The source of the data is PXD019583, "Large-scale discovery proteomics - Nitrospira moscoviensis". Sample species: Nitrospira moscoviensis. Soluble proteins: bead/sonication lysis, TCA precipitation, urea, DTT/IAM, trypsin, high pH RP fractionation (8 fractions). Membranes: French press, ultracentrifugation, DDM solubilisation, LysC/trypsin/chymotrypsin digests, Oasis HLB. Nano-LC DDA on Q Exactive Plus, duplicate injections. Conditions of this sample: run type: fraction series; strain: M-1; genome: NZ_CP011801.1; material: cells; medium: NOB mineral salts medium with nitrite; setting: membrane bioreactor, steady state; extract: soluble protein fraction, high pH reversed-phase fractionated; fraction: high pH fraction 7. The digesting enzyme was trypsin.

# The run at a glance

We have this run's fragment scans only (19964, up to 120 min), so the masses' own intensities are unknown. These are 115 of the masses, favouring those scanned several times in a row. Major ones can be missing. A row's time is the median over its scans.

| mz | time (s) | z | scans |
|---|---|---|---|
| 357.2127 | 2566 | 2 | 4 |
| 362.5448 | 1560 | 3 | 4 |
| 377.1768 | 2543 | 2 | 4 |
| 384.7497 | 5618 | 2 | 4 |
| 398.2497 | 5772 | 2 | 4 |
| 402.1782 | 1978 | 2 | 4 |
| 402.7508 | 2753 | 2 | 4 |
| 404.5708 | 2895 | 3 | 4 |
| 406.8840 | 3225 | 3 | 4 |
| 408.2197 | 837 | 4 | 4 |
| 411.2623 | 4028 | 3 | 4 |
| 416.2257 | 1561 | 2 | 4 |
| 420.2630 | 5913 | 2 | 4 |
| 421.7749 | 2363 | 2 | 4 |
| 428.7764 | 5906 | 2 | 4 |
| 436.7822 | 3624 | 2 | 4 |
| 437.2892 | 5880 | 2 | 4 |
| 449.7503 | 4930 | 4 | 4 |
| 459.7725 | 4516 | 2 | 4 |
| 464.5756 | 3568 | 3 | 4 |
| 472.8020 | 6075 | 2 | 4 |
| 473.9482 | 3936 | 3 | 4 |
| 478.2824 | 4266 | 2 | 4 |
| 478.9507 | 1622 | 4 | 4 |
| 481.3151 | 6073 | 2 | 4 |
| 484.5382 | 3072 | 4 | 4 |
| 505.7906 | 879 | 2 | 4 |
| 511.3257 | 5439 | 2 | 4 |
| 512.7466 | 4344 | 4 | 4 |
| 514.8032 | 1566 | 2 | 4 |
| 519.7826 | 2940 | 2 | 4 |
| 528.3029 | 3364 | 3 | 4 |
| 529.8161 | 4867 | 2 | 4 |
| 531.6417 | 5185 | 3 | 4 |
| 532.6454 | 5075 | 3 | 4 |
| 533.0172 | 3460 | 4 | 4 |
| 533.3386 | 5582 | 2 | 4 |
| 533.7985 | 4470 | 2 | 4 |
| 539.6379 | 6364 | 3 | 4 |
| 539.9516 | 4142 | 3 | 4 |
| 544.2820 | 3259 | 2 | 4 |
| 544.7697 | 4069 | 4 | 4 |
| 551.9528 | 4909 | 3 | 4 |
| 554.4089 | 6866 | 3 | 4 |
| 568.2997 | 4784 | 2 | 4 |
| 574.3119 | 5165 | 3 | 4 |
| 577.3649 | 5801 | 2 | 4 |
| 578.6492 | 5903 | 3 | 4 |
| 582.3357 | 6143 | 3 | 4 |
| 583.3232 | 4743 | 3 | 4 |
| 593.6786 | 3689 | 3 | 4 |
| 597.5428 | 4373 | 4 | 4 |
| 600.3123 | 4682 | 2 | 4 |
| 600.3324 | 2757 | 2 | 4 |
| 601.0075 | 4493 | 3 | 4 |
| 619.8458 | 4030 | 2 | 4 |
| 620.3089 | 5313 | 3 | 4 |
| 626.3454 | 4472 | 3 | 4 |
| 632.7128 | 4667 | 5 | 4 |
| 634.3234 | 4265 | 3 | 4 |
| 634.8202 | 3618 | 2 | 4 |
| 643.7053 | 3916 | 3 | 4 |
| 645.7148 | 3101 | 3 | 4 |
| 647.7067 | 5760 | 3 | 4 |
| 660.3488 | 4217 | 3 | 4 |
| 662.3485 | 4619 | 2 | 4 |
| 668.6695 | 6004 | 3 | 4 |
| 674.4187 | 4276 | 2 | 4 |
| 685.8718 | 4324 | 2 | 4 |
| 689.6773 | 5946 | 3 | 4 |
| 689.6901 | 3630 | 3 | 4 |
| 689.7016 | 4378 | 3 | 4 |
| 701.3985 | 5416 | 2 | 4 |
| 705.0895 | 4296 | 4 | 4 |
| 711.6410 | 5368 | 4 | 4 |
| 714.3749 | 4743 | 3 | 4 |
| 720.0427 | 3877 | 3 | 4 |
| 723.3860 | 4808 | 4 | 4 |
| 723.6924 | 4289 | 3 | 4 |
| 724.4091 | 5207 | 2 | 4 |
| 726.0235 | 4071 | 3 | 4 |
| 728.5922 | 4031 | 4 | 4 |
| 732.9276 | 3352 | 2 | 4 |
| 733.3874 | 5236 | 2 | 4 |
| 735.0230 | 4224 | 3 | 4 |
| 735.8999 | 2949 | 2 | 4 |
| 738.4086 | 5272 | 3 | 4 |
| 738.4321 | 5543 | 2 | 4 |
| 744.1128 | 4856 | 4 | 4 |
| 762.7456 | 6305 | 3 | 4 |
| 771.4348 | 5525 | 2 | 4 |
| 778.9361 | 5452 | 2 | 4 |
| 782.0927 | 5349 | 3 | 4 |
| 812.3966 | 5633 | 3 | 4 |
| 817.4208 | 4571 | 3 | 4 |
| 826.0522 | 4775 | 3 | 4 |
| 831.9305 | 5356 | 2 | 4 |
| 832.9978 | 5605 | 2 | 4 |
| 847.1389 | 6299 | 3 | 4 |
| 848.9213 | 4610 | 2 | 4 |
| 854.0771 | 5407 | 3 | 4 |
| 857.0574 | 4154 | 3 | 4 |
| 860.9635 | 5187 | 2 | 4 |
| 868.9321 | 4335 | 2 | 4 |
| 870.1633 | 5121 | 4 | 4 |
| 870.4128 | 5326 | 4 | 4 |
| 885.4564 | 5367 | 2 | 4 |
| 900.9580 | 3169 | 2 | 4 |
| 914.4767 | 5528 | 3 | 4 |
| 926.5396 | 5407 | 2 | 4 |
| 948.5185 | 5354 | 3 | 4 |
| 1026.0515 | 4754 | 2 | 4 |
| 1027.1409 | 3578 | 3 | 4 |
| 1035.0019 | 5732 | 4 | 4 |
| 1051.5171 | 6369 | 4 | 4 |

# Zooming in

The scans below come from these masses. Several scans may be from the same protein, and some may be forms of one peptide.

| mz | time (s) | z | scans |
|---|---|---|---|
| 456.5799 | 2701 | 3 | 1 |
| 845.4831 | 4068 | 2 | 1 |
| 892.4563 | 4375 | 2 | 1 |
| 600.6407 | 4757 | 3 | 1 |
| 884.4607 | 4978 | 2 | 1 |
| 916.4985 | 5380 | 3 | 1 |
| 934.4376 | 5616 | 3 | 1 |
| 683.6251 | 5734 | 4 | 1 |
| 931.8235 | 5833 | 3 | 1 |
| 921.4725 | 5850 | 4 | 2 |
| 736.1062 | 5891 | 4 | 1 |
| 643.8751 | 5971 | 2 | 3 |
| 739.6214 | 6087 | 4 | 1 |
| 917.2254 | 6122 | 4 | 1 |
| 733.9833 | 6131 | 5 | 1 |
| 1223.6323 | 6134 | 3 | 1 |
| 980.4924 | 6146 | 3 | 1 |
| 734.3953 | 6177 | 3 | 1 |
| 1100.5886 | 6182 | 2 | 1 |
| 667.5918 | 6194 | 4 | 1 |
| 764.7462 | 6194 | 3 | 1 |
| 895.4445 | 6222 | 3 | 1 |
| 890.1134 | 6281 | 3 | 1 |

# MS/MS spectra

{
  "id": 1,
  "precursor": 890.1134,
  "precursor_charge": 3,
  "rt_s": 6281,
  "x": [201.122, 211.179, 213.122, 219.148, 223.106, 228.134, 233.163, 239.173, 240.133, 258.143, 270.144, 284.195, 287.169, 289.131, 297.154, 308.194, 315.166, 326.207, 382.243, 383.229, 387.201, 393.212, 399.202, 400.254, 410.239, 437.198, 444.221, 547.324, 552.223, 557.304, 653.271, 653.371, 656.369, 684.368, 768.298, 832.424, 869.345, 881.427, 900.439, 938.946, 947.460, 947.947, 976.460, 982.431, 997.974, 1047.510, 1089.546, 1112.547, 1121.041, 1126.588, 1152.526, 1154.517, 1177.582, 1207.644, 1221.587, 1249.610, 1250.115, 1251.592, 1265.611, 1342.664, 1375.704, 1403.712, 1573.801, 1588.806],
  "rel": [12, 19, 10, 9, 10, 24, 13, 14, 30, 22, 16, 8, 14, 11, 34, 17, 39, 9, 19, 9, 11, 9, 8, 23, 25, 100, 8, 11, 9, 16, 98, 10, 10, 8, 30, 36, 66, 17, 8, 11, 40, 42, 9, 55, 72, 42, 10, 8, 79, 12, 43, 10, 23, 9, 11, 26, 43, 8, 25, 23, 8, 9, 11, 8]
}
Leading candidate: GIGSLFVTN[+0.9840]DREIIGILTDTDMMR
Match probability: 0.90
Protein: CBS domain-containing protein (NITMOv2_1775, A0A0K2GB69)
Assigned peaks: 201.122 is SL internal, 228.134 is b3, 240.133 is IGS-H2O internal, 258.143 is IGS internal, 284.195 is IIG internal, 287.169 is a4, 289.131 is y2-NH3, 297.154 is b4-H2O, 315.166 is b4, 410.239 is b5-H2O, 437.198 is y3, 552.223 is y4, 557.304 is b6-H2O, 653.271 is y5, 656.369 is b7-H2O, 768.298 is y6, 832.424 is y14++, 869.345 is y7, 881.427 is y15-NH3++, 938.946 is y16-NH3++, 947.460 is y16++, 982.431 is y8, 997.974 is y17++, 1047.510 is y18++, 1121.041 is y19++, 1152.526 is y10, 1177.582 is y20++, 1249.610 is y22++, 1250.115 is y22++ iso1, 1265.611 is y11, 1403.712 is b13, 1573.801 is b15

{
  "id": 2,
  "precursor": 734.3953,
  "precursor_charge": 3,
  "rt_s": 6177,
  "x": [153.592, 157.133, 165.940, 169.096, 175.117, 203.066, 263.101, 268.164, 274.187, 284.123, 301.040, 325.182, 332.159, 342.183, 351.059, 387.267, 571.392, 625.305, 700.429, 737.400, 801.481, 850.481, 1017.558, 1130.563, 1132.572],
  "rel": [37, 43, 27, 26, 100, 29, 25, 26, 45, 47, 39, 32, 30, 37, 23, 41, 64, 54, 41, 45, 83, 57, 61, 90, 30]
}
Leading candidate: APVQPMLLAFDSETEALLVR as its M+1 isotope
Match probability: 0.99
Protein: Uncharacterized protein (NITMOv2_1962, A0A0K2GBY4)
Assigned peaks: 169.096 is b2, 175.117 is y1, 203.066 is DS internal, 263.101 is FD internal, 268.164 is b3, 274.187 is y2, 342.183 is PML internal, 387.267 is y3, 571.392 is y5, 700.429 is y6, 737.400 is b7, 801.481 is y7, 850.481 is b8, 1017.558 is y9, 1132.572 is y10

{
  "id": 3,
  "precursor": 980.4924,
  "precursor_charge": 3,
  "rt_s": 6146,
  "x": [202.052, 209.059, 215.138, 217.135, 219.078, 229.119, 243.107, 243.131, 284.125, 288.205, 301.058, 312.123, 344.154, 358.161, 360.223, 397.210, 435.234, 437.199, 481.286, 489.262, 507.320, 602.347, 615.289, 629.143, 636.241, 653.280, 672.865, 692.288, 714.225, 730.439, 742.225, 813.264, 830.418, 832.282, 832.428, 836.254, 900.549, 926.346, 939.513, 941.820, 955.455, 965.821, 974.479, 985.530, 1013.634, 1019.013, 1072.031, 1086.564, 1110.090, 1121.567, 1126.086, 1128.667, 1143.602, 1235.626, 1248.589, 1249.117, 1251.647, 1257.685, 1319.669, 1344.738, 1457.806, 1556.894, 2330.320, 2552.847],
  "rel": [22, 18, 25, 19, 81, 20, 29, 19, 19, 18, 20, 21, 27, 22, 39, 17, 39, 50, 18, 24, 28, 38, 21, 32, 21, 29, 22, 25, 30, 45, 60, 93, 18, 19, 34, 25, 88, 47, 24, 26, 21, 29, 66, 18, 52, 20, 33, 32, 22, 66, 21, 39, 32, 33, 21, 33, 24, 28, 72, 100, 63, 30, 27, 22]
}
Leading candidate: DRGIGSLFVTNDREIIGILTDTDMMR as its M+1 isotope
Match probability: 0.60
Protein: CBS domain-containing protein (NITMOv2_1775, A0A0K2GB69), if the peptide is right
Assigned peaks: 437.199 is y3, 636.241 is y5-NH3, 653.280 is y5, 832.428 is y14++, 941.820 is y25+++, 974.479 is precursor-NH3+++, 1143.602 is b21++, 1248.589 is y11-NH3, 1249.117 is y22++, 1251.647 is b23++

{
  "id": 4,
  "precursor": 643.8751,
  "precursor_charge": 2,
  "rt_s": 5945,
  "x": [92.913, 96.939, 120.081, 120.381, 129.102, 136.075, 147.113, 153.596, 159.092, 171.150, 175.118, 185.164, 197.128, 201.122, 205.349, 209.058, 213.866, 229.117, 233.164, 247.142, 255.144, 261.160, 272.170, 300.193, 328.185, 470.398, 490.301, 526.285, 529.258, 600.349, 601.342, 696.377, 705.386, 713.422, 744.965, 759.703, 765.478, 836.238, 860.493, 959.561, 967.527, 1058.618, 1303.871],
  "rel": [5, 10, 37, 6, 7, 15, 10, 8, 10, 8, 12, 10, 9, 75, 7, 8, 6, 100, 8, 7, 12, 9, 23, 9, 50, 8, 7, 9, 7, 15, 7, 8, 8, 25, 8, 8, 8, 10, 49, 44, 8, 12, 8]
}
Leading candidate: DLVVFLTNLPR
Match probability: 0.99
Protein: CBS domain-containing protein (NITMOv2_1775, A0A0K2GB69)
Assigned peaks: 120.081 is imm(F), 175.118 is y1, 201.122 is a2, 229.117 is b2, 233.164 is FL-CO internal, 247.142 is VF internal, 255.144 is y2-NH3, 261.160 is FL internal, 272.170 is y2, 300.193 is a3, 328.185 is b3, 600.349 is y5, 713.422 is y6, 860.493 is y7, 959.561 is y8

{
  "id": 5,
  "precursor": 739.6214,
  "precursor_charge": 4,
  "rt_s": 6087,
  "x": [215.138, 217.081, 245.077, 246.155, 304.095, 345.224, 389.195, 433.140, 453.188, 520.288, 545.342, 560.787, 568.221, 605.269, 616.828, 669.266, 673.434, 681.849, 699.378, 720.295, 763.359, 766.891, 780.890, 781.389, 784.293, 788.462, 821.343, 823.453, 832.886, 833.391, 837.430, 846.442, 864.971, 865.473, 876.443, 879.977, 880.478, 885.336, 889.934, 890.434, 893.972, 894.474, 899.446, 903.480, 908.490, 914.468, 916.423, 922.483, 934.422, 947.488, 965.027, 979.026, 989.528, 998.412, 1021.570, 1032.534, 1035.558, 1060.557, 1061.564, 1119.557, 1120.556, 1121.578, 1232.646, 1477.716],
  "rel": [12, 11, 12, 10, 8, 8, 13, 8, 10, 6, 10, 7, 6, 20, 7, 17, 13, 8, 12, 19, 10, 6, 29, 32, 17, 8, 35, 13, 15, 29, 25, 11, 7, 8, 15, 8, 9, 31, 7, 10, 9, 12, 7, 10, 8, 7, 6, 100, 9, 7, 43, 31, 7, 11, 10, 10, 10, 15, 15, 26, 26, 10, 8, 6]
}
Leading candidate: DRGIGSLFVTNDREIIGILTDTDMM[+15.9949]R as its M+1 isotope
Match probability: 0.45
Other contenders: DRGIGSLFVTNDREIIGILTDTDM[+15.9949]MR as its M+1 isotope (0.40)
The peaks do not settle the modification site.
Protein: CBS domain-containing protein (NITMOv2_1775, A0A0K2GB69)
Assigned peaks for the leading candidate: 389.195 is y3-CH4SO, 453.188 is y3, 568.221 is y4, 605.269 is y5-CH4SO, 669.266 is y5, 699.378 is b7, 720.295 is y6-CH4SO, 780.890 is b14++, 781.389 is b14++ iso1, 784.293 is y6, 821.343 is y7-CH4SO, 837.430 is b15++, 846.442 is b8, 885.336 is y7, 893.972 is b16++, 894.474 is b16++ iso1, 922.483 is b17++, 934.422 is y8-CH4SO, 979.026 is b18++, 998.412 is y8, 1035.558 is b19++, 1119.557 is y19-H2O++

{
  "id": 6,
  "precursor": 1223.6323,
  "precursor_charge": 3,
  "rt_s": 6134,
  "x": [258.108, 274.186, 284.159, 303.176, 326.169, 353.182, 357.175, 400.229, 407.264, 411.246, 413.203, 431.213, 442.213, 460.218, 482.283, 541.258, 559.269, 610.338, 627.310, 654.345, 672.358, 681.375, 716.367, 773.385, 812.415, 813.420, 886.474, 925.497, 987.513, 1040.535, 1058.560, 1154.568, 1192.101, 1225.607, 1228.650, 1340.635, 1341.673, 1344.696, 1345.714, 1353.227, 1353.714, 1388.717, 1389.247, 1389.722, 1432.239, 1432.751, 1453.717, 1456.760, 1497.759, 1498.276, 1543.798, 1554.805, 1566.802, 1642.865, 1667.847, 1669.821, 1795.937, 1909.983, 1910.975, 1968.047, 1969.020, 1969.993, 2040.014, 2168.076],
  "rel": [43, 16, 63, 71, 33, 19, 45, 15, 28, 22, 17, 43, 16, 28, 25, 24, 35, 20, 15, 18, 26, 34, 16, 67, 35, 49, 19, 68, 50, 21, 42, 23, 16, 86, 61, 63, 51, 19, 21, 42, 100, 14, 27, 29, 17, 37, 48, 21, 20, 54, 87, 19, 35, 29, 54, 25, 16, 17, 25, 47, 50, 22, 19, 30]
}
Leading candidate: TTVEQIMSAPILTIEEN[+0.9840]KTLLDANDLMAQAHVR as its M+2 isotope
Match probability: 0.45
Other contenders: TTVEQIMSAPILTIEENKTLLDANDLMAQAHVR as its M+3 isotope (0.40)
Deamidation and a 13C precursor both add about 1 Da.
Protein: CBS domain-containing protein (NITMOv2_1775, A0A0K2GB69)
Assigned peaks for the leading candidate: 258.108 is EQ internal, 274.186 is y2, 284.159 is b3-H2O, 357.175 is VEQ internal, 411.246 is y3, 413.203 is b4-H2O, 431.213 is b4, 460.218 is QIMS internal, 482.283 is y4, 541.258 is b5-H2O, 559.269 is b5, 610.338 is y5, 654.345 is b6-H2O, 672.358 is b6, 681.375 is y6, 812.415 is y7, 813.420 is y7 iso1, 925.497 is y8, 1040.535 is y9, 1154.568 is y10, 1192.101 is y21++, 1225.607 is y11, 1340.635 is y12, 1344.696 is y24-H2O++, 1353.714 is y24++, 1389.247 is y25++, 1432.751 is y26++, 1453.717 is y13, 1498.276 is y27++, 1554.805 is y28++, 1566.802 is y14, 1667.847 is y15, 1795.937 is y16, 1910.975 is y17, 2040.014 is y18

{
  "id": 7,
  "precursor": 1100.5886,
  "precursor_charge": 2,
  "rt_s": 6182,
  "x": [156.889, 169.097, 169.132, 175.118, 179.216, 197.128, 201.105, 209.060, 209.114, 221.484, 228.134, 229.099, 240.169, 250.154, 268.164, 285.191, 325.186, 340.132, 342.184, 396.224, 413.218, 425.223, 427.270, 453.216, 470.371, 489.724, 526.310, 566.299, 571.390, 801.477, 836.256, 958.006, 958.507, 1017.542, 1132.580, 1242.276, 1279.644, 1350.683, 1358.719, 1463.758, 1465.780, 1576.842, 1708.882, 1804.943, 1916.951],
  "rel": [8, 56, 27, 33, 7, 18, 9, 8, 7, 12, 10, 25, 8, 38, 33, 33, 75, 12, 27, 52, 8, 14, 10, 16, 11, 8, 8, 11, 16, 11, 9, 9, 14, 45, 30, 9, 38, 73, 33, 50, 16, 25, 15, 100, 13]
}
Leading candidate: APVQPMLLAFDSETEALLVR
Match probability: 0.99
Protein: Uncharacterized protein (NITMOv2_1962, A0A0K2GBY4)
Assigned peaks: 169.097 is b2, 169.132 is PV-CO internal, 175.118 is y1, 197.128 is PV internal, 201.105 is PM-CO internal, 228.134 is VQ internal, 229.099 is PM internal, 240.169 is a3, 250.154 is b3-H2O, 268.164 is b3, 325.186 is PVQ internal, 342.184 is PML internal, 396.224 is b4, 571.390 is y5, 801.477 is y7, 958.006 is y17-H2O++, 958.507 is y17-H2O++ iso1, 1017.542 is y9, 1132.580 is y10, 1279.644 is y11, 1350.683 is y12, 1463.758 is y13, 1576.842 is y14, 1804.943 is y16

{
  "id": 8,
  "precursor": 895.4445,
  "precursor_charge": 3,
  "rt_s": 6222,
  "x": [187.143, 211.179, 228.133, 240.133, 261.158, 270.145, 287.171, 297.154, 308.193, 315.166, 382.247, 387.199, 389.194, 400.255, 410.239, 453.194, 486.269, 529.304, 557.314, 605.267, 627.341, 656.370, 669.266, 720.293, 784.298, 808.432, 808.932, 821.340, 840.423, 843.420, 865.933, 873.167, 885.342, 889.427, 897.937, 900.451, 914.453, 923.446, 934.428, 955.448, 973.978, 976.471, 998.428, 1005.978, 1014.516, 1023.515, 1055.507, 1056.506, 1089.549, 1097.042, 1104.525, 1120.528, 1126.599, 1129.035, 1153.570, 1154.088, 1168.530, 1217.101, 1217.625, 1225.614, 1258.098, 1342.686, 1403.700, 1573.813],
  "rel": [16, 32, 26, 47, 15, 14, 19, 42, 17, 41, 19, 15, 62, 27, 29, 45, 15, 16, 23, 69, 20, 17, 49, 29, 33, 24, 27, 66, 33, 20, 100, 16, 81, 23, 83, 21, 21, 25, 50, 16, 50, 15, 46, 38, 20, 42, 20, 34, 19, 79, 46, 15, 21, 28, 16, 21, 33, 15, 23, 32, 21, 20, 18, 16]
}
Compared with scan 1, the neutral mass is about 15.99 Da heavier. The peaks in common include that scan's b3, b4, b13 and b15. Moved by the same mass: scan 1's y3 to 453.194, y5 to 669.266, y6 to 784.298, y7 to 885.342, y8 to 998.428.
Leading candidate: GIGSLFVTN[+0.9840]DREIIGILTDTDM[+15.9949]MR
Match probability: 0.50
Other contenders: GIGSLFVTN[+0.9840]DREIIGILTDTDMM[+15.9949]R (0.45)
The peaks do not settle the modification site.
Protein: CBS domain-containing protein (NITMOv2_1775, A0A0K2GB69)
Assigned peaks for the leading candidate: 228.133 is b3, 287.171 is a4, 297.154 is b4-H2O, 315.166 is b4, 389.194 is y3-CH4SO, 410.239 is b5-H2O, 453.194 is y3, 557.314 is b6-H2O, 605.267 is y5-CH4SO, 656.370 is b7-H2O, 669.266 is y5, 720.293 is y6-CH4SO, 784.298 is y6, 821.340 is y7-CH4SO, 840.423 is y14++, 865.933 is y15-CH4SO++, 885.342 is y7, 897.937 is y15++, 923.446 is y16-CH4SO++, 934.428 is y8-CH4SO, 955.448 is y16++, 973.978 is y17-CH4SO++, 998.428 is y8, 1005.978 is y17++, 1023.515 is y18-CH4SO++, 1055.507 is y18++, 1097.042 is y19-CH4SO++, 1104.525 is y10-CH4SO, 1120.528 is y19-NH3++, 1129.035 is y19++, 1168.530 is y10, 1403.700 is b13, 1573.813 is b15

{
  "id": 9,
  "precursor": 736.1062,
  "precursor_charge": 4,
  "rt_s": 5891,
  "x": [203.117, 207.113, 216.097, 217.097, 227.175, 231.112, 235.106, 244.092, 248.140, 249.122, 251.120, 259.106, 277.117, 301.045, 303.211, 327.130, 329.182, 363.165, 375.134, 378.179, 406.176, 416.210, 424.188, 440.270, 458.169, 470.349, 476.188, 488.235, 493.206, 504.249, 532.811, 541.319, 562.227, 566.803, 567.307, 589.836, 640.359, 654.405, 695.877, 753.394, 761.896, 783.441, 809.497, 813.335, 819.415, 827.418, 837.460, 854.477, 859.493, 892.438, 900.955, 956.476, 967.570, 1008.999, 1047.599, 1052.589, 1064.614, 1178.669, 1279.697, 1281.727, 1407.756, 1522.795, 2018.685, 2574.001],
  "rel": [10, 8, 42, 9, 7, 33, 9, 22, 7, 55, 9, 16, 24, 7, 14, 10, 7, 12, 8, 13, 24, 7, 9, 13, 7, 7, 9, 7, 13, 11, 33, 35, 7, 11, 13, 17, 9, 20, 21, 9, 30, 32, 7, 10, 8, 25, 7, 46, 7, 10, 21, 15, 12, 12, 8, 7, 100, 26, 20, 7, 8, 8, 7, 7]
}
Leading candidate: EFFSSSQLSQFMDQTNPLAEITHKR
Match probability: 0.99
Protein: DNA-directed RNA polymerase subunit beta (rpoB, A0A0K2GAJ6)
Assigned peaks: 207.113 is FS-CO internal, 216.097 is SQ internal, 217.097 is FS-H2O internal, 235.106 is FS internal, 244.092 is DQ internal, 249.122 is a2, 259.106 is b2-H2O, 277.117 is b2, 303.211 is y2, 329.182 is SQL internal, 363.165 is SQF internal, 375.134 is MDQ internal, 406.176 is b3-H2O, 416.210 is SSQL internal, 424.188 is b3, 440.270 is y3, 493.206 is b4-H2O, 532.811 is y9++, 541.319 is y4, 589.836 is y10++, 640.359 is y11++, 654.405 is y5, 695.877 is y12-NH3++, 753.394 is y13-NH3++, 761.896 is y13++, 783.441 is y6, 813.335 is b7, 827.418 is y14++, 837.460 is y7-NH3, 854.477 is y7, 892.438 is y15-NH3++, 900.955 is y15++, 956.476 is y16-NH3++, 967.570 is y8, 1047.599 is y9-NH3, 1064.614 is y9, 1178.669 is y10, 1279.697 is y11, 1407.756 is y12, 1522.795 is y13

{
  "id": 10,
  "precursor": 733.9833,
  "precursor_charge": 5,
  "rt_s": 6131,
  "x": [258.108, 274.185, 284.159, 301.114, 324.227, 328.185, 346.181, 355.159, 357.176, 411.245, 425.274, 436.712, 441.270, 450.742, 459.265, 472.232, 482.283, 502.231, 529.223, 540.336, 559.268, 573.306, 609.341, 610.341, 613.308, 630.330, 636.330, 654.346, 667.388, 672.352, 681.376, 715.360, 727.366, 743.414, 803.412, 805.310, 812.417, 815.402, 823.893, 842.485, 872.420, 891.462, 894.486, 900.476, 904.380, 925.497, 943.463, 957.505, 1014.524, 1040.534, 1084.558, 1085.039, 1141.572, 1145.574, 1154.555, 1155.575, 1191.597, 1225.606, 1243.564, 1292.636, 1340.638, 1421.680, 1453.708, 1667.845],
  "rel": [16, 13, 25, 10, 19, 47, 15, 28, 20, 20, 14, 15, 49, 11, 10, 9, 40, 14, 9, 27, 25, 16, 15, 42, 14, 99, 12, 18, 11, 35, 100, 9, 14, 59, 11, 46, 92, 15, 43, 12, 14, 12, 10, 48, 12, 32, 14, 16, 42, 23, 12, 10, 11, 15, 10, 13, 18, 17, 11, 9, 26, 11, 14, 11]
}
Leading candidate: TTVEQIMSAPILTIEENKTLLDANDLMAQAHVR
Match probability: 0.99
Protein: CBS domain-containing protein (NITMOv2_1775, A0A0K2GB69)
Assigned peaks: 258.108 is EQ internal, 274.185 is y2, 284.159 is b3-H2O, 301.114 is DAN internal, 324.227 is PIL internal, 357.176 is VEQ internal, 411.245 is y3, 425.274 is PILT internal, 482.283 is y4, 502.231 is EQIM internal, 559.268 is b5, 610.341 is y5, 613.308 is y11++, 654.346 is b6-H2O, 672.352 is b6, 681.376 is y6, 727.366 is y13++, 803.412 is b7, 812.417 is y7, 872.420 is b8-H2O, 925.497 is y8, 943.463 is b9-H2O, 1040.534 is y9, 1084.558 is y19++, 1154.555 is y10, 1191.597 is y21++, 1225.606 is y11, 1340.638 is y12, 1453.708 is y13, 1667.845 is y15

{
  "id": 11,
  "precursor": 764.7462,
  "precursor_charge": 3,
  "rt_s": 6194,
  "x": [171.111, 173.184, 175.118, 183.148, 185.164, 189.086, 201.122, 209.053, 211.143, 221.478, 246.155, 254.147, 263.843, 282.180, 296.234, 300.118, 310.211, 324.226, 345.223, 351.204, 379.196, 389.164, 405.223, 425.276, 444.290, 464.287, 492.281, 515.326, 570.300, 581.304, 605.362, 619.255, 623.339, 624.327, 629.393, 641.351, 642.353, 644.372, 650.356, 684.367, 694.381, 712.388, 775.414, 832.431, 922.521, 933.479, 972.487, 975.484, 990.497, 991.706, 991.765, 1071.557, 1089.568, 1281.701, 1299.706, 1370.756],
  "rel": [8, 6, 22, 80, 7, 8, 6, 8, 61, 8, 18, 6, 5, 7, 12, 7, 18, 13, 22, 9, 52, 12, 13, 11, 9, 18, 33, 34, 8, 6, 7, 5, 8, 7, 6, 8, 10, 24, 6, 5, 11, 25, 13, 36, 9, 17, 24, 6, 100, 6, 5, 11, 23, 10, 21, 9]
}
Leading candidate: [-17.0265]-QAVPLITSEAPLVGTGMEAVVAR
Match probability: 0.99
Protein: DNA-directed RNA polymerase subunit beta (rpoB, A0A0K2GAJ6)
Assigned peaks: 171.111 is AV internal, 175.118 is y1, 183.148 is PL-CO internal, 189.086 is TS internal, 211.143 is PL internal, 246.155 is y2, 254.147 is a3, 282.180 is APL internal, 310.211 is VPL internal, 324.226 is PLI internal, 345.223 is y3, 351.204 is a4, 379.196 is b4, 389.164 is TSEA internal, 425.276 is PLIT internal, 444.290 is y4, 464.287 is a5, 492.281 is b5, 515.326 is y5, 605.362 is b6, 641.351 is y13-H2O++, 644.372 is y6, 650.356 is y13++, 775.414 is y7, 832.431 is y8, 933.479 is y9, 972.487 is y10-H2O, 990.497 is y10, 1071.557 is y11-H2O, 1089.568 is y11, 1281.701 is y13-H2O, 1299.706 is y13, 1370.756 is y14

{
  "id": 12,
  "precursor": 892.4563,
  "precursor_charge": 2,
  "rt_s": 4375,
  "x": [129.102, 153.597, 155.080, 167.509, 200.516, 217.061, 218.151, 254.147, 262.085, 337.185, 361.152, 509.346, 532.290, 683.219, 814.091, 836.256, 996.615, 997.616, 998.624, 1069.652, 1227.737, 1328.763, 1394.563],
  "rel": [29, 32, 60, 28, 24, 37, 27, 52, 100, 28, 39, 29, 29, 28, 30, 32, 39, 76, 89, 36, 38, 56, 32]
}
Leading candidate: M[+15.9949]NVGQILETHLGWAAK
Match probability: 0.90
Protein: DNA-directed RNA polymerase subunit beta (rpoB, A0A0K2GAJ6)
Assigned peaks: 129.102 is y1-H2O, 218.151 is y2, 262.085 is b2, 361.152 is b3, 532.290 is y5

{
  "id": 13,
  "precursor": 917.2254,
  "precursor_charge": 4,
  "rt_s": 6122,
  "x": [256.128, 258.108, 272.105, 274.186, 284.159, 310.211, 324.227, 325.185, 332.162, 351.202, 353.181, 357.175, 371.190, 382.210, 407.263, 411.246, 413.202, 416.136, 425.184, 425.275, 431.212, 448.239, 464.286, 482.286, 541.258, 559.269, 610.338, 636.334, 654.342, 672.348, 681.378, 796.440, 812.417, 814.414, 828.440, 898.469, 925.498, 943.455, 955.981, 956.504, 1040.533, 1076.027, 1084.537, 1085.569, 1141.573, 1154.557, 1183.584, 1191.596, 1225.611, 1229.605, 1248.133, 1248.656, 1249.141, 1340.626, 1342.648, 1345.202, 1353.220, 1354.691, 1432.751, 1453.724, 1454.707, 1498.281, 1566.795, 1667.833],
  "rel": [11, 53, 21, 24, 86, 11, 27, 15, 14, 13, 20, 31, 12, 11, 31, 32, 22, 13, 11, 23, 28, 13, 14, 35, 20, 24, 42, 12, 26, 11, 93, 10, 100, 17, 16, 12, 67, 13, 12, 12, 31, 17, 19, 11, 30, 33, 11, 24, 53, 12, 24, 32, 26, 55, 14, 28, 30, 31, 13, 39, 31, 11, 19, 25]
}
Same neutral mass as scan 10, at another charge and at about the same time. The peaks in common include scan 10's y9, y10, y11, y12, y13, y15, y19++ and y21++.
Leading candidate: TTVEQIMSAPILTIEENKTLLDANDLMAQAHVR
Match probability: 0.99
Protein: CBS domain-containing protein (NITMOv2_1775, A0A0K2GB69)
Assigned peaks: 256.128 is SAP internal, 258.108 is EQ internal, 274.186 is y2, 284.159 is b3-H2O, 324.227 is PIL internal, 332.162 is IMS internal, 353.181 is EQI-H2O internal, 357.175 is VEQ internal, 371.190 is EQI internal, 411.246 is y3, 413.202 is b4-H2O, 416.136 is DAND internal, 425.275 is PILT internal, 431.212 is b4, 482.286 is y4, 541.258 is b5-H2O, 559.269 is b5, 610.338 is y5, 654.342 is b6-H2O, 672.348 is b6, 681.378 is y6, 812.417 is y7, 898.469 is y16++, 925.498 is y8, 943.455 is b9-H2O, 1040.533 is y9, 1076.027 is y19-NH3++, 1084.537 is y19++, 1154.557 is y10, 1191.596 is y21++, 1225.611 is y11, 1248.133 is y22++, 1340.626 is y12, 1353.220 is y24++, 1453.724 is y13, 1566.795 is y14, 1667.833 is y15

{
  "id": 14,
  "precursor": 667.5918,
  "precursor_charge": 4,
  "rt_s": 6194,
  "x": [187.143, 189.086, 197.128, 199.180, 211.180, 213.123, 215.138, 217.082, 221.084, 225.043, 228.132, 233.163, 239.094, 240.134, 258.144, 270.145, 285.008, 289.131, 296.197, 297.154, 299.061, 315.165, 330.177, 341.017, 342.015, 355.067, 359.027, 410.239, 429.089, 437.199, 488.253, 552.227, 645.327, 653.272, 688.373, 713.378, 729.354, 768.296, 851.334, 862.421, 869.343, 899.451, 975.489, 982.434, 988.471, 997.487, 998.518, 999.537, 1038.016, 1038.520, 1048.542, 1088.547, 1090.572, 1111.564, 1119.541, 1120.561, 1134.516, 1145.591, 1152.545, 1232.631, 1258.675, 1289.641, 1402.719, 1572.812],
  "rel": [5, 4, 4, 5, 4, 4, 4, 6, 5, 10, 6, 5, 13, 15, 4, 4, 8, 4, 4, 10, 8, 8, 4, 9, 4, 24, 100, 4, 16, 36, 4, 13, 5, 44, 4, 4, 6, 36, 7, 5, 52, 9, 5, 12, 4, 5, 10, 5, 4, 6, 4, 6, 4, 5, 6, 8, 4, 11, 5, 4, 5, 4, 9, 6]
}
Compared with scan 1, this peptide measures about 0.98 Da lighter. Recurring here: that scan's b4, y3, y4, y5, y6, y7, y8 and y10. Moved by the same mass, divided by the ion's charge: that scan's b13 to 1402.719, b15 to 1572.812, y17++ to 997.487, y19++ to 1120.561.
Leading candidate: GIGSLFVTNDREIIGILTDTDMMR
Match probability: 0.99
Protein: CBS domain-containing protein (NITMOv2_1775, A0A0K2GB69)
Assigned peaks: 187.143 is LT-CO internal, 189.086 is TD-CO internal, 197.128 is LT-H2O internal, 215.138 is LT internal, 217.082 is TD internal, 228.132 is b3, 240.134 is IGS-H2O internal, 258.144 is IGS internal, 289.131 is y2-NH3, 297.154 is b4-H2O, 315.165 is b4, 410.239 is b5-H2O, 437.199 is y3, 552.227 is y4, 645.327 is b12++, 653.272 is y5, 768.296 is y6, 851.334 is y7-H2O, 869.343 is y7, 982.434 is y8, 988.471 is y17-H2O++, 997.487 is y17++, 999.537 is b19-NH3++, 1038.016 is y18-H2O++, 1038.520 is y18-NH3++, 1111.564 is y19-H2O++, 1120.561 is y19++, 1134.516 is y10-H2O, 1152.545 is y10, 1289.641 is b12, 1402.719 is b13, 1572.812 is b15

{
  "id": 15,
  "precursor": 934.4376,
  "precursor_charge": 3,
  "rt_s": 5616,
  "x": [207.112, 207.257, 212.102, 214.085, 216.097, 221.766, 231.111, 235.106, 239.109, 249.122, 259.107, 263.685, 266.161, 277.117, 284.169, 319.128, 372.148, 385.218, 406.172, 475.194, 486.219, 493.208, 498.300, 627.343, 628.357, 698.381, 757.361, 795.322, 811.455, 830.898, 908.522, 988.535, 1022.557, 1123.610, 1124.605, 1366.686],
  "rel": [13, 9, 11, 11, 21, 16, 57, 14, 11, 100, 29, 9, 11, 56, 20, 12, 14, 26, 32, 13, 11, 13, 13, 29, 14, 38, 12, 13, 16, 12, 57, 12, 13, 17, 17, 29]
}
Relative to scan 9, this peptide measures about 140.10 Da lighter. Shared peaks include scan 9's b2. Moved by the same mass, divided by the ion's charge: scan 9's y14++ to 757.361 (y13++ here), y15++ to 830.898 (y14++ here).
Leading candidate: EFFSSSQLSQFM[+15.9949]DQTNPLAEITHK
Match probability: 0.99
Protein: DNA-directed RNA polymerase subunit beta (rpoB, A0A0K2GAJ6)
Assigned peaks: 207.112 is FS-CO internal, 212.102 is NP internal, 216.097 is SQ internal, 235.106 is FS internal, 249.122 is a2, 259.107 is b2-H2O, 266.161 is y2-H2O, 277.117 is b2, 284.169 is y2, 385.218 is y3, 406.172 is b3-H2O, 493.208 is b4-H2O, 498.300 is y4, 627.343 is y5, 698.381 is y6, 757.361 is y13++, 795.322 is b7-H2O, 811.455 is y7, 830.898 is y14++, 908.522 is y8, 1022.557 is y9, 1123.610 is y10, 1124.605 is y10 iso1, 1366.686 is y12

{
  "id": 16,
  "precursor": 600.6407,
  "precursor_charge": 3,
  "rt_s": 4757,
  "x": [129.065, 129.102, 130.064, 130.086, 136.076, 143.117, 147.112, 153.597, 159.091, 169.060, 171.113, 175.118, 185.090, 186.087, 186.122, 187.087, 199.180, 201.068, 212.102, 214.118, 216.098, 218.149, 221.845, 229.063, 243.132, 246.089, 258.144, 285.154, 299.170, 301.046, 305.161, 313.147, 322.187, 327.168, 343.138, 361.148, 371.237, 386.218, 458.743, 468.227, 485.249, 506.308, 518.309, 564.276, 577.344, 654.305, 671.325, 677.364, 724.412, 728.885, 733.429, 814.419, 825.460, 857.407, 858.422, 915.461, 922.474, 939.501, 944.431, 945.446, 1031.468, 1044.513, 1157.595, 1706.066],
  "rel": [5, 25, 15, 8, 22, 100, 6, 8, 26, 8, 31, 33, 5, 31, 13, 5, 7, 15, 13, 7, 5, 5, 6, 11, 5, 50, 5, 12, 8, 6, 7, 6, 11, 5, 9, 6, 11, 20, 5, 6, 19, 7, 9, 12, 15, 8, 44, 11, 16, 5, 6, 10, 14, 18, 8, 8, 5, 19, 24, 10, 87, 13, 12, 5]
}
Leading candidate: MNVGQILETHLGW[+31.9898]AAK
Match probability: 0.85
Protein: DNA-directed RNA polymerase subunit beta (rpoB, A0A0K2GAJ6)
Assigned peaks: 129.102 is y1-H2O, 130.086 is y1-NH3, 147.112 is y1, 159.091 is imm(W), 218.149 is y2, 229.063 is b2-NH3, 246.089 is b2, 564.276 is y5, 677.364 is y6, 814.419 is y7, 915.461 is y8, 1044.513 is y9, 1157.595 is y10

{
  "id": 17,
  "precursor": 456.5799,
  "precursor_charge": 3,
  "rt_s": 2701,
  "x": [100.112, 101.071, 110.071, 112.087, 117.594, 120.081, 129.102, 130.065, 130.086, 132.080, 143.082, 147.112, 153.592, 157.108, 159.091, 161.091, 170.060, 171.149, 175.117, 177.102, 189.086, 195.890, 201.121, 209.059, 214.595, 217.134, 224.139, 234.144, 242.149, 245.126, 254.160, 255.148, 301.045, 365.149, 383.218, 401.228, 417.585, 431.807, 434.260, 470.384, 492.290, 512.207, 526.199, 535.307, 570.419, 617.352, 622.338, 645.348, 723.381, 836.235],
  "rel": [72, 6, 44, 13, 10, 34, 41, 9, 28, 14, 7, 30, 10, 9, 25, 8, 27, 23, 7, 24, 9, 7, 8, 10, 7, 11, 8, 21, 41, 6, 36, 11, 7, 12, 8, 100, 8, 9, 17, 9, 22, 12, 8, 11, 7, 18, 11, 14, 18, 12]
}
Leading candidate: RPFPFTSTSLSK
Match probability: 0.99
Protein: Putative NAD-dependent epimerase/dehydratase (NITMOv2_3486, A0A0K2GFZ6)
Assigned peaks: 112.087 is imm(R-NH3), 120.081 is imm(F), 129.102 is y1-H2O, 130.086 is y1-NH3, 147.112 is y1, 234.144 is y2, 254.160 is b2, 383.218 is b3-H2O, 401.228 is b3, 434.260 is y4, 535.307 is y5, 617.352 is a5, 622.338 is y6, 645.348 is b5, 723.381 is y7

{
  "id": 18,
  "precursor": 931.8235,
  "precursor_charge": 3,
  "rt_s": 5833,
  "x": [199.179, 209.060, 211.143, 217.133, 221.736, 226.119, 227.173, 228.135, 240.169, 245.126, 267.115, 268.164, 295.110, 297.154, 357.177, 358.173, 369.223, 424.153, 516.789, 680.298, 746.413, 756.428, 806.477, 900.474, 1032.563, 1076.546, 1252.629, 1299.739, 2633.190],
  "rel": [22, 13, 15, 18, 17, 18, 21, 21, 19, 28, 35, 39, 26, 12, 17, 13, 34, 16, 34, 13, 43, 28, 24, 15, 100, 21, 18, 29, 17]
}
Leading candidate: MYEAVVKGEPFLEPGLPESFNVLVK as its M+1 isotope
Match probability: 0.60
Protein: DNA-directed RNA polymerase subunit beta (rpoB, A0A0K2GAJ6), if the peptide is right
Assigned peaks: 267.115 is a2, 268.164 is PGL internal, 295.110 is b2, 424.153 is b3, 516.789 is y9++, 806.477 is y7, 1032.563 is y9, 1299.739 is y12

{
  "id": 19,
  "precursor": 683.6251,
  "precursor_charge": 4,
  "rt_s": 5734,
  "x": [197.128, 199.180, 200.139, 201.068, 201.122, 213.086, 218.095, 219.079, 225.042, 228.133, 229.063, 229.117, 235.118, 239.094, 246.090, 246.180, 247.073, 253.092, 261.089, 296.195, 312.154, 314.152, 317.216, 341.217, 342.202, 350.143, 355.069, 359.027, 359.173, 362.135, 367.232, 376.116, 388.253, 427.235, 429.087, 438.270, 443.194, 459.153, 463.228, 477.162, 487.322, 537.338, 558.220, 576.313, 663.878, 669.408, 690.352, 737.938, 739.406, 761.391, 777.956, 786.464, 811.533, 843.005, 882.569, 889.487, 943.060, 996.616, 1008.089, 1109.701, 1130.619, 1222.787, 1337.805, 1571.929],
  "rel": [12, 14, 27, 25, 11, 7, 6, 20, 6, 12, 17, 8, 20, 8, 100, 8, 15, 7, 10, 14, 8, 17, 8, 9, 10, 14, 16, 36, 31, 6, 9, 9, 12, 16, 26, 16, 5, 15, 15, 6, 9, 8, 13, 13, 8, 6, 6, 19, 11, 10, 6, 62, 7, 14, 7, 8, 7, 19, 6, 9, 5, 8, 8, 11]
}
Leading candidate: MNLLDMETVLPHDLINAKPVVAAVK
Match probability: 0.99
Protein: DNA-directed RNA polymerase subunit beta (rpoB, A0A0K2GAJ6)
Assigned peaks: 197.128 is PV internal, 200.139 is AK internal, 201.122 is TV internal, 218.095 is a2, 219.079 is DM-CO internal, 228.133 is NL internal, 229.063 is b2-NH3, 229.117 is LD internal, 235.118 is PH internal, 246.090 is b2, 246.180 is y2, 247.073 is DM internal, 253.092 is HD internal, 261.089 is ME internal, 296.195 is PVV internal, 317.216 is y3, 341.217 is NLL internal, 342.202 is LLD internal, 350.143 is PHD internal, 359.173 is b3, 362.135 is MET internal, 367.232 is PVVA internal, 376.116 is DME internal, 388.253 is y4, 438.270 is PVVAA internal, 463.228 is LPHD internal, 477.162 is DMET internal, 487.322 is y5, 537.338 is PVVAAV internal, 576.313 is PHDLI internal, 669.408 is y13++, 690.352 is PHDLIN internal, 737.938 is y14++, 777.956 is y15-NH3++, 786.464 is y15++, 811.533 is y8, 843.005 is y16++, 882.569 is y9, 943.060 is y18++, 996.616 is y10, 1109.701 is y11, 1130.619 is y21++, 1222.787 is y12, 1337.805 is y13, 1571.929 is y15

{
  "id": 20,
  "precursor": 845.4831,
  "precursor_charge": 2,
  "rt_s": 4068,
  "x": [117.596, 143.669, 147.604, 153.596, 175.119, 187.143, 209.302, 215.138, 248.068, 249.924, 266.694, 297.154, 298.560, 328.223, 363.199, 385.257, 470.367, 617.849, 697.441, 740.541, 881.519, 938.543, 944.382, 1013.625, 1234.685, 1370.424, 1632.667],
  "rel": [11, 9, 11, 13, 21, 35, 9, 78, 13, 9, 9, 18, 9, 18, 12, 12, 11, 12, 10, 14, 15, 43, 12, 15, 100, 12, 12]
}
Leading candidate: TLLQPAQGPSPAALGIR
Match probability: 0.90
Protein: General secretion pathway GspH domain-containing protein (NITMOv2_2109, A0A0K2GC39)
Assigned peaks: 175.119 is y1, 187.143 is a2, 215.138 is b2, 297.154 is QPA internal, 328.223 is b3, 617.849 is y13++, 697.441 is y7, 881.519 is y9, 938.543 is y10, 1234.685 is y13

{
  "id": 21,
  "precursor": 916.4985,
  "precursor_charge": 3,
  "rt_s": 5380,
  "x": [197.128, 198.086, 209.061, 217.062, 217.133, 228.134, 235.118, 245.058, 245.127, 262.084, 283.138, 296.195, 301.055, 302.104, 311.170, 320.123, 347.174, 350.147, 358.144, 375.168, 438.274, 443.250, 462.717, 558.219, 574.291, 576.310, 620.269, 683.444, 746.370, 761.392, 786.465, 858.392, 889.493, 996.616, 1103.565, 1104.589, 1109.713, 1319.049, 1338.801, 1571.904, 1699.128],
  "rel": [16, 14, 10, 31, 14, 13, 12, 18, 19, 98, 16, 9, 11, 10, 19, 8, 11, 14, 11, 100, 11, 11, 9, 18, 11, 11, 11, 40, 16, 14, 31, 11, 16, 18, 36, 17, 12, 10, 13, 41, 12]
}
Compared with scan 19, the neutral mass is about 16.00 Da heavier. Shared peaks include that scan's y10 and y15++. Shifted by that mass: scan 19's b2 to 262.084, b3 to 375.168.
Leading candidate: M[+15.9949]NLLDMETVLPHDLINAKPVVAAVK
Match probability: 0.90
Protein: DNA-directed RNA polymerase subunit beta (rpoB, A0A0K2GAJ6)
Assigned peaks: 197.128 is PV internal, 198.086 is b2-CH4SO, 228.134 is NL internal, 235.118 is PH internal, 245.058 is b2-NH3, 262.084 is b2, 296.195 is PVV internal, 311.170 is b3-CH4SO, 347.174 is a3, 350.147 is PHD internal, 358.144 is b3-NH3, 375.168 is b3, 443.250 is ETVL internal, 576.310 is PHDLI internal, 683.444 is y7, 786.465 is y15++, 996.616 is y10

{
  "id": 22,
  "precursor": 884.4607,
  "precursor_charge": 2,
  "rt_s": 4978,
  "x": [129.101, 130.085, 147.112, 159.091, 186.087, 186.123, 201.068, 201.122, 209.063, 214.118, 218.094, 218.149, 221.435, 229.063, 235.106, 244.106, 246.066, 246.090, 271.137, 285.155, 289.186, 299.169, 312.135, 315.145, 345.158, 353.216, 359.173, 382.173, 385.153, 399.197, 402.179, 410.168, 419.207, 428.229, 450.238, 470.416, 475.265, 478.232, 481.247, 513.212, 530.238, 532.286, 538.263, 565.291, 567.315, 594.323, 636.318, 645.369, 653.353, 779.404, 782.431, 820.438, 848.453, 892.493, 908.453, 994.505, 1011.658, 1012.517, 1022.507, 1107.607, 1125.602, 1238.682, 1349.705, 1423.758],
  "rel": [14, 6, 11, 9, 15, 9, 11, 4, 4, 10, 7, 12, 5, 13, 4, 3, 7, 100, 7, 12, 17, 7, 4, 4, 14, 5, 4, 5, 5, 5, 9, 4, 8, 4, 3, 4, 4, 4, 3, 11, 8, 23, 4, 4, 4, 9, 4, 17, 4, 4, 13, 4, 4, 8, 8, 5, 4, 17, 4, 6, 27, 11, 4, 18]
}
Against scan 12, the neutral mass is about 15.99 Da lighter. Shared peaks include that scan's y2 and y5. Moved by the same mass: scan 12's b2 to 246.090, b3 to 345.158.
Leading candidate: MNVGQILETHLGWAAK
Match probability: 0.99
Protein: DNA-directed RNA polymerase subunit beta (rpoB, A0A0K2GAJ6)
Assigned peaks: 129.101 is y1-H2O, 130.085 is y1-NH3, 147.112 is y1, 159.091 is imm(W), 186.087 is GQ internal, 186.123 is NV-CO internal, 201.122 is y2-NH3, 214.118 is NV internal, 218.094 is a2, 218.149 is y2, 229.063 is b2-NH3, 244.106 is GW internal, 246.090 is b2, 271.137 is NVG internal, 285.155 is VGQ internal, 289.186 is y3, 299.169 is GQI internal, 315.145 is GWA internal, 345.158 is b3, 385.153 is b4-NH3, 399.197 is NVGQ internal, 402.179 is b4, 428.229 is LGWA internal, 475.265 is y4, 513.212 is b5-NH3, 530.238 is b5, 532.286 is y5, 645.369 is y6, 782.431 is y7, 994.505 is y9-H2O, 1012.517 is y9, 1125.602 is y10, 1238.682 is y11, 1349.705 is y12-NH3, 1423.758 is y13

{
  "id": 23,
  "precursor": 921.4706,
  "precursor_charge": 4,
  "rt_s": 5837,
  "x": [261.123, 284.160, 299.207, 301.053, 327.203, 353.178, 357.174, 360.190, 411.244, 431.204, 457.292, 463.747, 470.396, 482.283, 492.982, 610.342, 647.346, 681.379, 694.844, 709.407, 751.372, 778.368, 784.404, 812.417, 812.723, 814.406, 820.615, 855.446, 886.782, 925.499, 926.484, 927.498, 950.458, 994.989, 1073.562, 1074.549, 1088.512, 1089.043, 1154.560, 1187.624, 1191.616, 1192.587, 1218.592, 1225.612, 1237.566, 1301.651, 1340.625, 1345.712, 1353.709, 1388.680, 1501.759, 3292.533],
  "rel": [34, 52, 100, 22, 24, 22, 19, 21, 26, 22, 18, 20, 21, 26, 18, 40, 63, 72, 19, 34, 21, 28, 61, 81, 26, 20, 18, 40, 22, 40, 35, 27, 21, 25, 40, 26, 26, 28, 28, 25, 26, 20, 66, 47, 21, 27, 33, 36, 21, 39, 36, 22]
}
Leading candidate: TTVEQIM[+15.9949]SAPILTIEENKTLLDANDLMAQAHVR as its M+1 isotope
Match probability: 0.40
Other contenders: TTVEQIM[+15.9949]SAPILTIEEN[+0.9840]KTLLDANDLMAQAHVR (0.40); TTVEQ[+0.9840]IM[+15.9949]SAPILTIEENKTLLDANDLMAQAHVR (0.10)
Deamidation and a 13C precursor both add about 1 Da.
Protein: CBS domain-containing protein (NITMOv2_1775, A0A0K2GB69)
Assigned peaks for the leading candidate: 284.160 is b3-H2O, 357.174 is VEQ internal, 411.244 is y3, 482.283 is y4, 610.342 is y5, 681.379 is y6, 812.417 is y7, 925.499 is y8, 1154.560 is y10, 1191.616 is y21++, 1225.612 is y11, 1340.625 is y12

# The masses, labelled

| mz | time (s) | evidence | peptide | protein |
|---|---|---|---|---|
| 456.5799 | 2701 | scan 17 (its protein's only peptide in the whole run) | RPFPFTSTSLSK | Putative NAD-dependent epimerase/dehydratase (A0A0K2GFZ6) (rests on one peptide) |
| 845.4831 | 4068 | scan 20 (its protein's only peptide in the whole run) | TLLQPAQGPSPAALGIR | General secretion pathway GspH domain-containing protein (A0A0K2GC39) (rests on one peptide) |
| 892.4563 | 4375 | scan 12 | M[+15.9949]NVGQILETHLGWAAK | rpoB |
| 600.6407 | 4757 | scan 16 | MNVGQILETHLGW[+31.9898]AAK | rpoB |
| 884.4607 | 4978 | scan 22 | MNVGQILETHLGWAAK | rpoB |
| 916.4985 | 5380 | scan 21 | M[+15.9949]NLLDMETVLPHDLINAKPVVAAVK | rpoB |
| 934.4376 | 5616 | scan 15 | EFFSSSQLSQFM[+15.9949]DQTNPLAEITHK | rpoB |
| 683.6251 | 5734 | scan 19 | MNLLDMETVLPHDLINAKPVVAAVK | rpoB |
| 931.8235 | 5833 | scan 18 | MYEAVVKGEPFLEPGLPESFNVLVK as its M+1 isotope (uncertain) | rpoB, if the peptide is right |
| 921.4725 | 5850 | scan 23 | TTVEQIM[+15.9949]SAPILTIEENKTLLDANDLMAQAHVR as its M+1 isotope (uncertain) | CBS domain-containing protein (A0A0K2GB69) |
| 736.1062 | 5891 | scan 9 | EFFSSSQLSQFMDQTNPLAEITHKR | rpoB |
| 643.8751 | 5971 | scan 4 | DLVVFLTNLPR | CBS domain-containing protein (A0A0K2GB69) |
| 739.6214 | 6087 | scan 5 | DRGIGSLFVTNDREIIGILTDTDMM[+15.9949]R as its M+1 isotope (site uncertain) | CBS domain-containing protein (A0A0K2GB69) |
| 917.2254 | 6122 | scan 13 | TTVEQIMSAPILTIEENKTLLDANDLMAQAHVR | CBS domain-containing protein (A0A0K2GB69) |
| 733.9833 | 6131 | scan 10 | TTVEQIMSAPILTIEENKTLLDANDLMAQAHVR | CBS domain-containing protein (A0A0K2GB69) |
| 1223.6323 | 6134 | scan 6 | TTVEQIMSAPILTIEEN[+0.9840]KTLLDANDLMAQAHVR as its M+2 isotope (uncertain) | CBS domain-containing protein (A0A0K2GB69) |
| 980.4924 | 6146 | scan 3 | DRGIGSLFVTNDREIIGILTDTDMMR as its M+1 isotope (uncertain) | CBS domain-containing protein (A0A0K2GB69), if the peptide is right |
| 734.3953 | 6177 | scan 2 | APVQPMLLAFDSETEALLVR as its M+1 isotope | Uncharacterized protein (A0A0K2GBY4) |
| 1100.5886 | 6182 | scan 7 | APVQPMLLAFDSETEALLVR | Uncharacterized protein (A0A0K2GBY4) |
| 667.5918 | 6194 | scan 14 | GIGSLFVTNDREIIGILTDTDMMR | CBS domain-containing protein (A0A0K2GB69) |
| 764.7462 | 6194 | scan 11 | [-17.0265]-QAVPLITSEAPLVGTGMEAVVAR | rpoB |
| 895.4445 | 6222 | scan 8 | GIGSLFVTN[+0.9840]DREIIGILTDTDM[+15.9949]MR (site uncertain) | CBS domain-containing protein (A0A0K2GB69) |
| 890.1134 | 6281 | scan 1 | GIGSLFVTN[+0.9840]DREIIGILTDTDMMR | CBS domain-containing protein (A0A0K2GB69) |

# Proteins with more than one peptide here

- Scans 1, 4, 5, 6, 8, 10, 13, 14 and 23: 4 peptides of CBS domain-containing protein (NITMOv2_1775, A0A0K2GB69). These scans cover residues 32-57, 69-101 and 119-129 of its 130 residues. Scan 3 may belong here too.
- Scans 9, 11, 12, 15, 16, 19, 21 and 22: 5 peptides of DNA-directed RNA polymerase subunit beta (rpoB, A0A0K2GAJ6). These scans cover residues 486-535, 695-717 and 1135-1150 of its 1318 residues. Scan 18 may belong here too.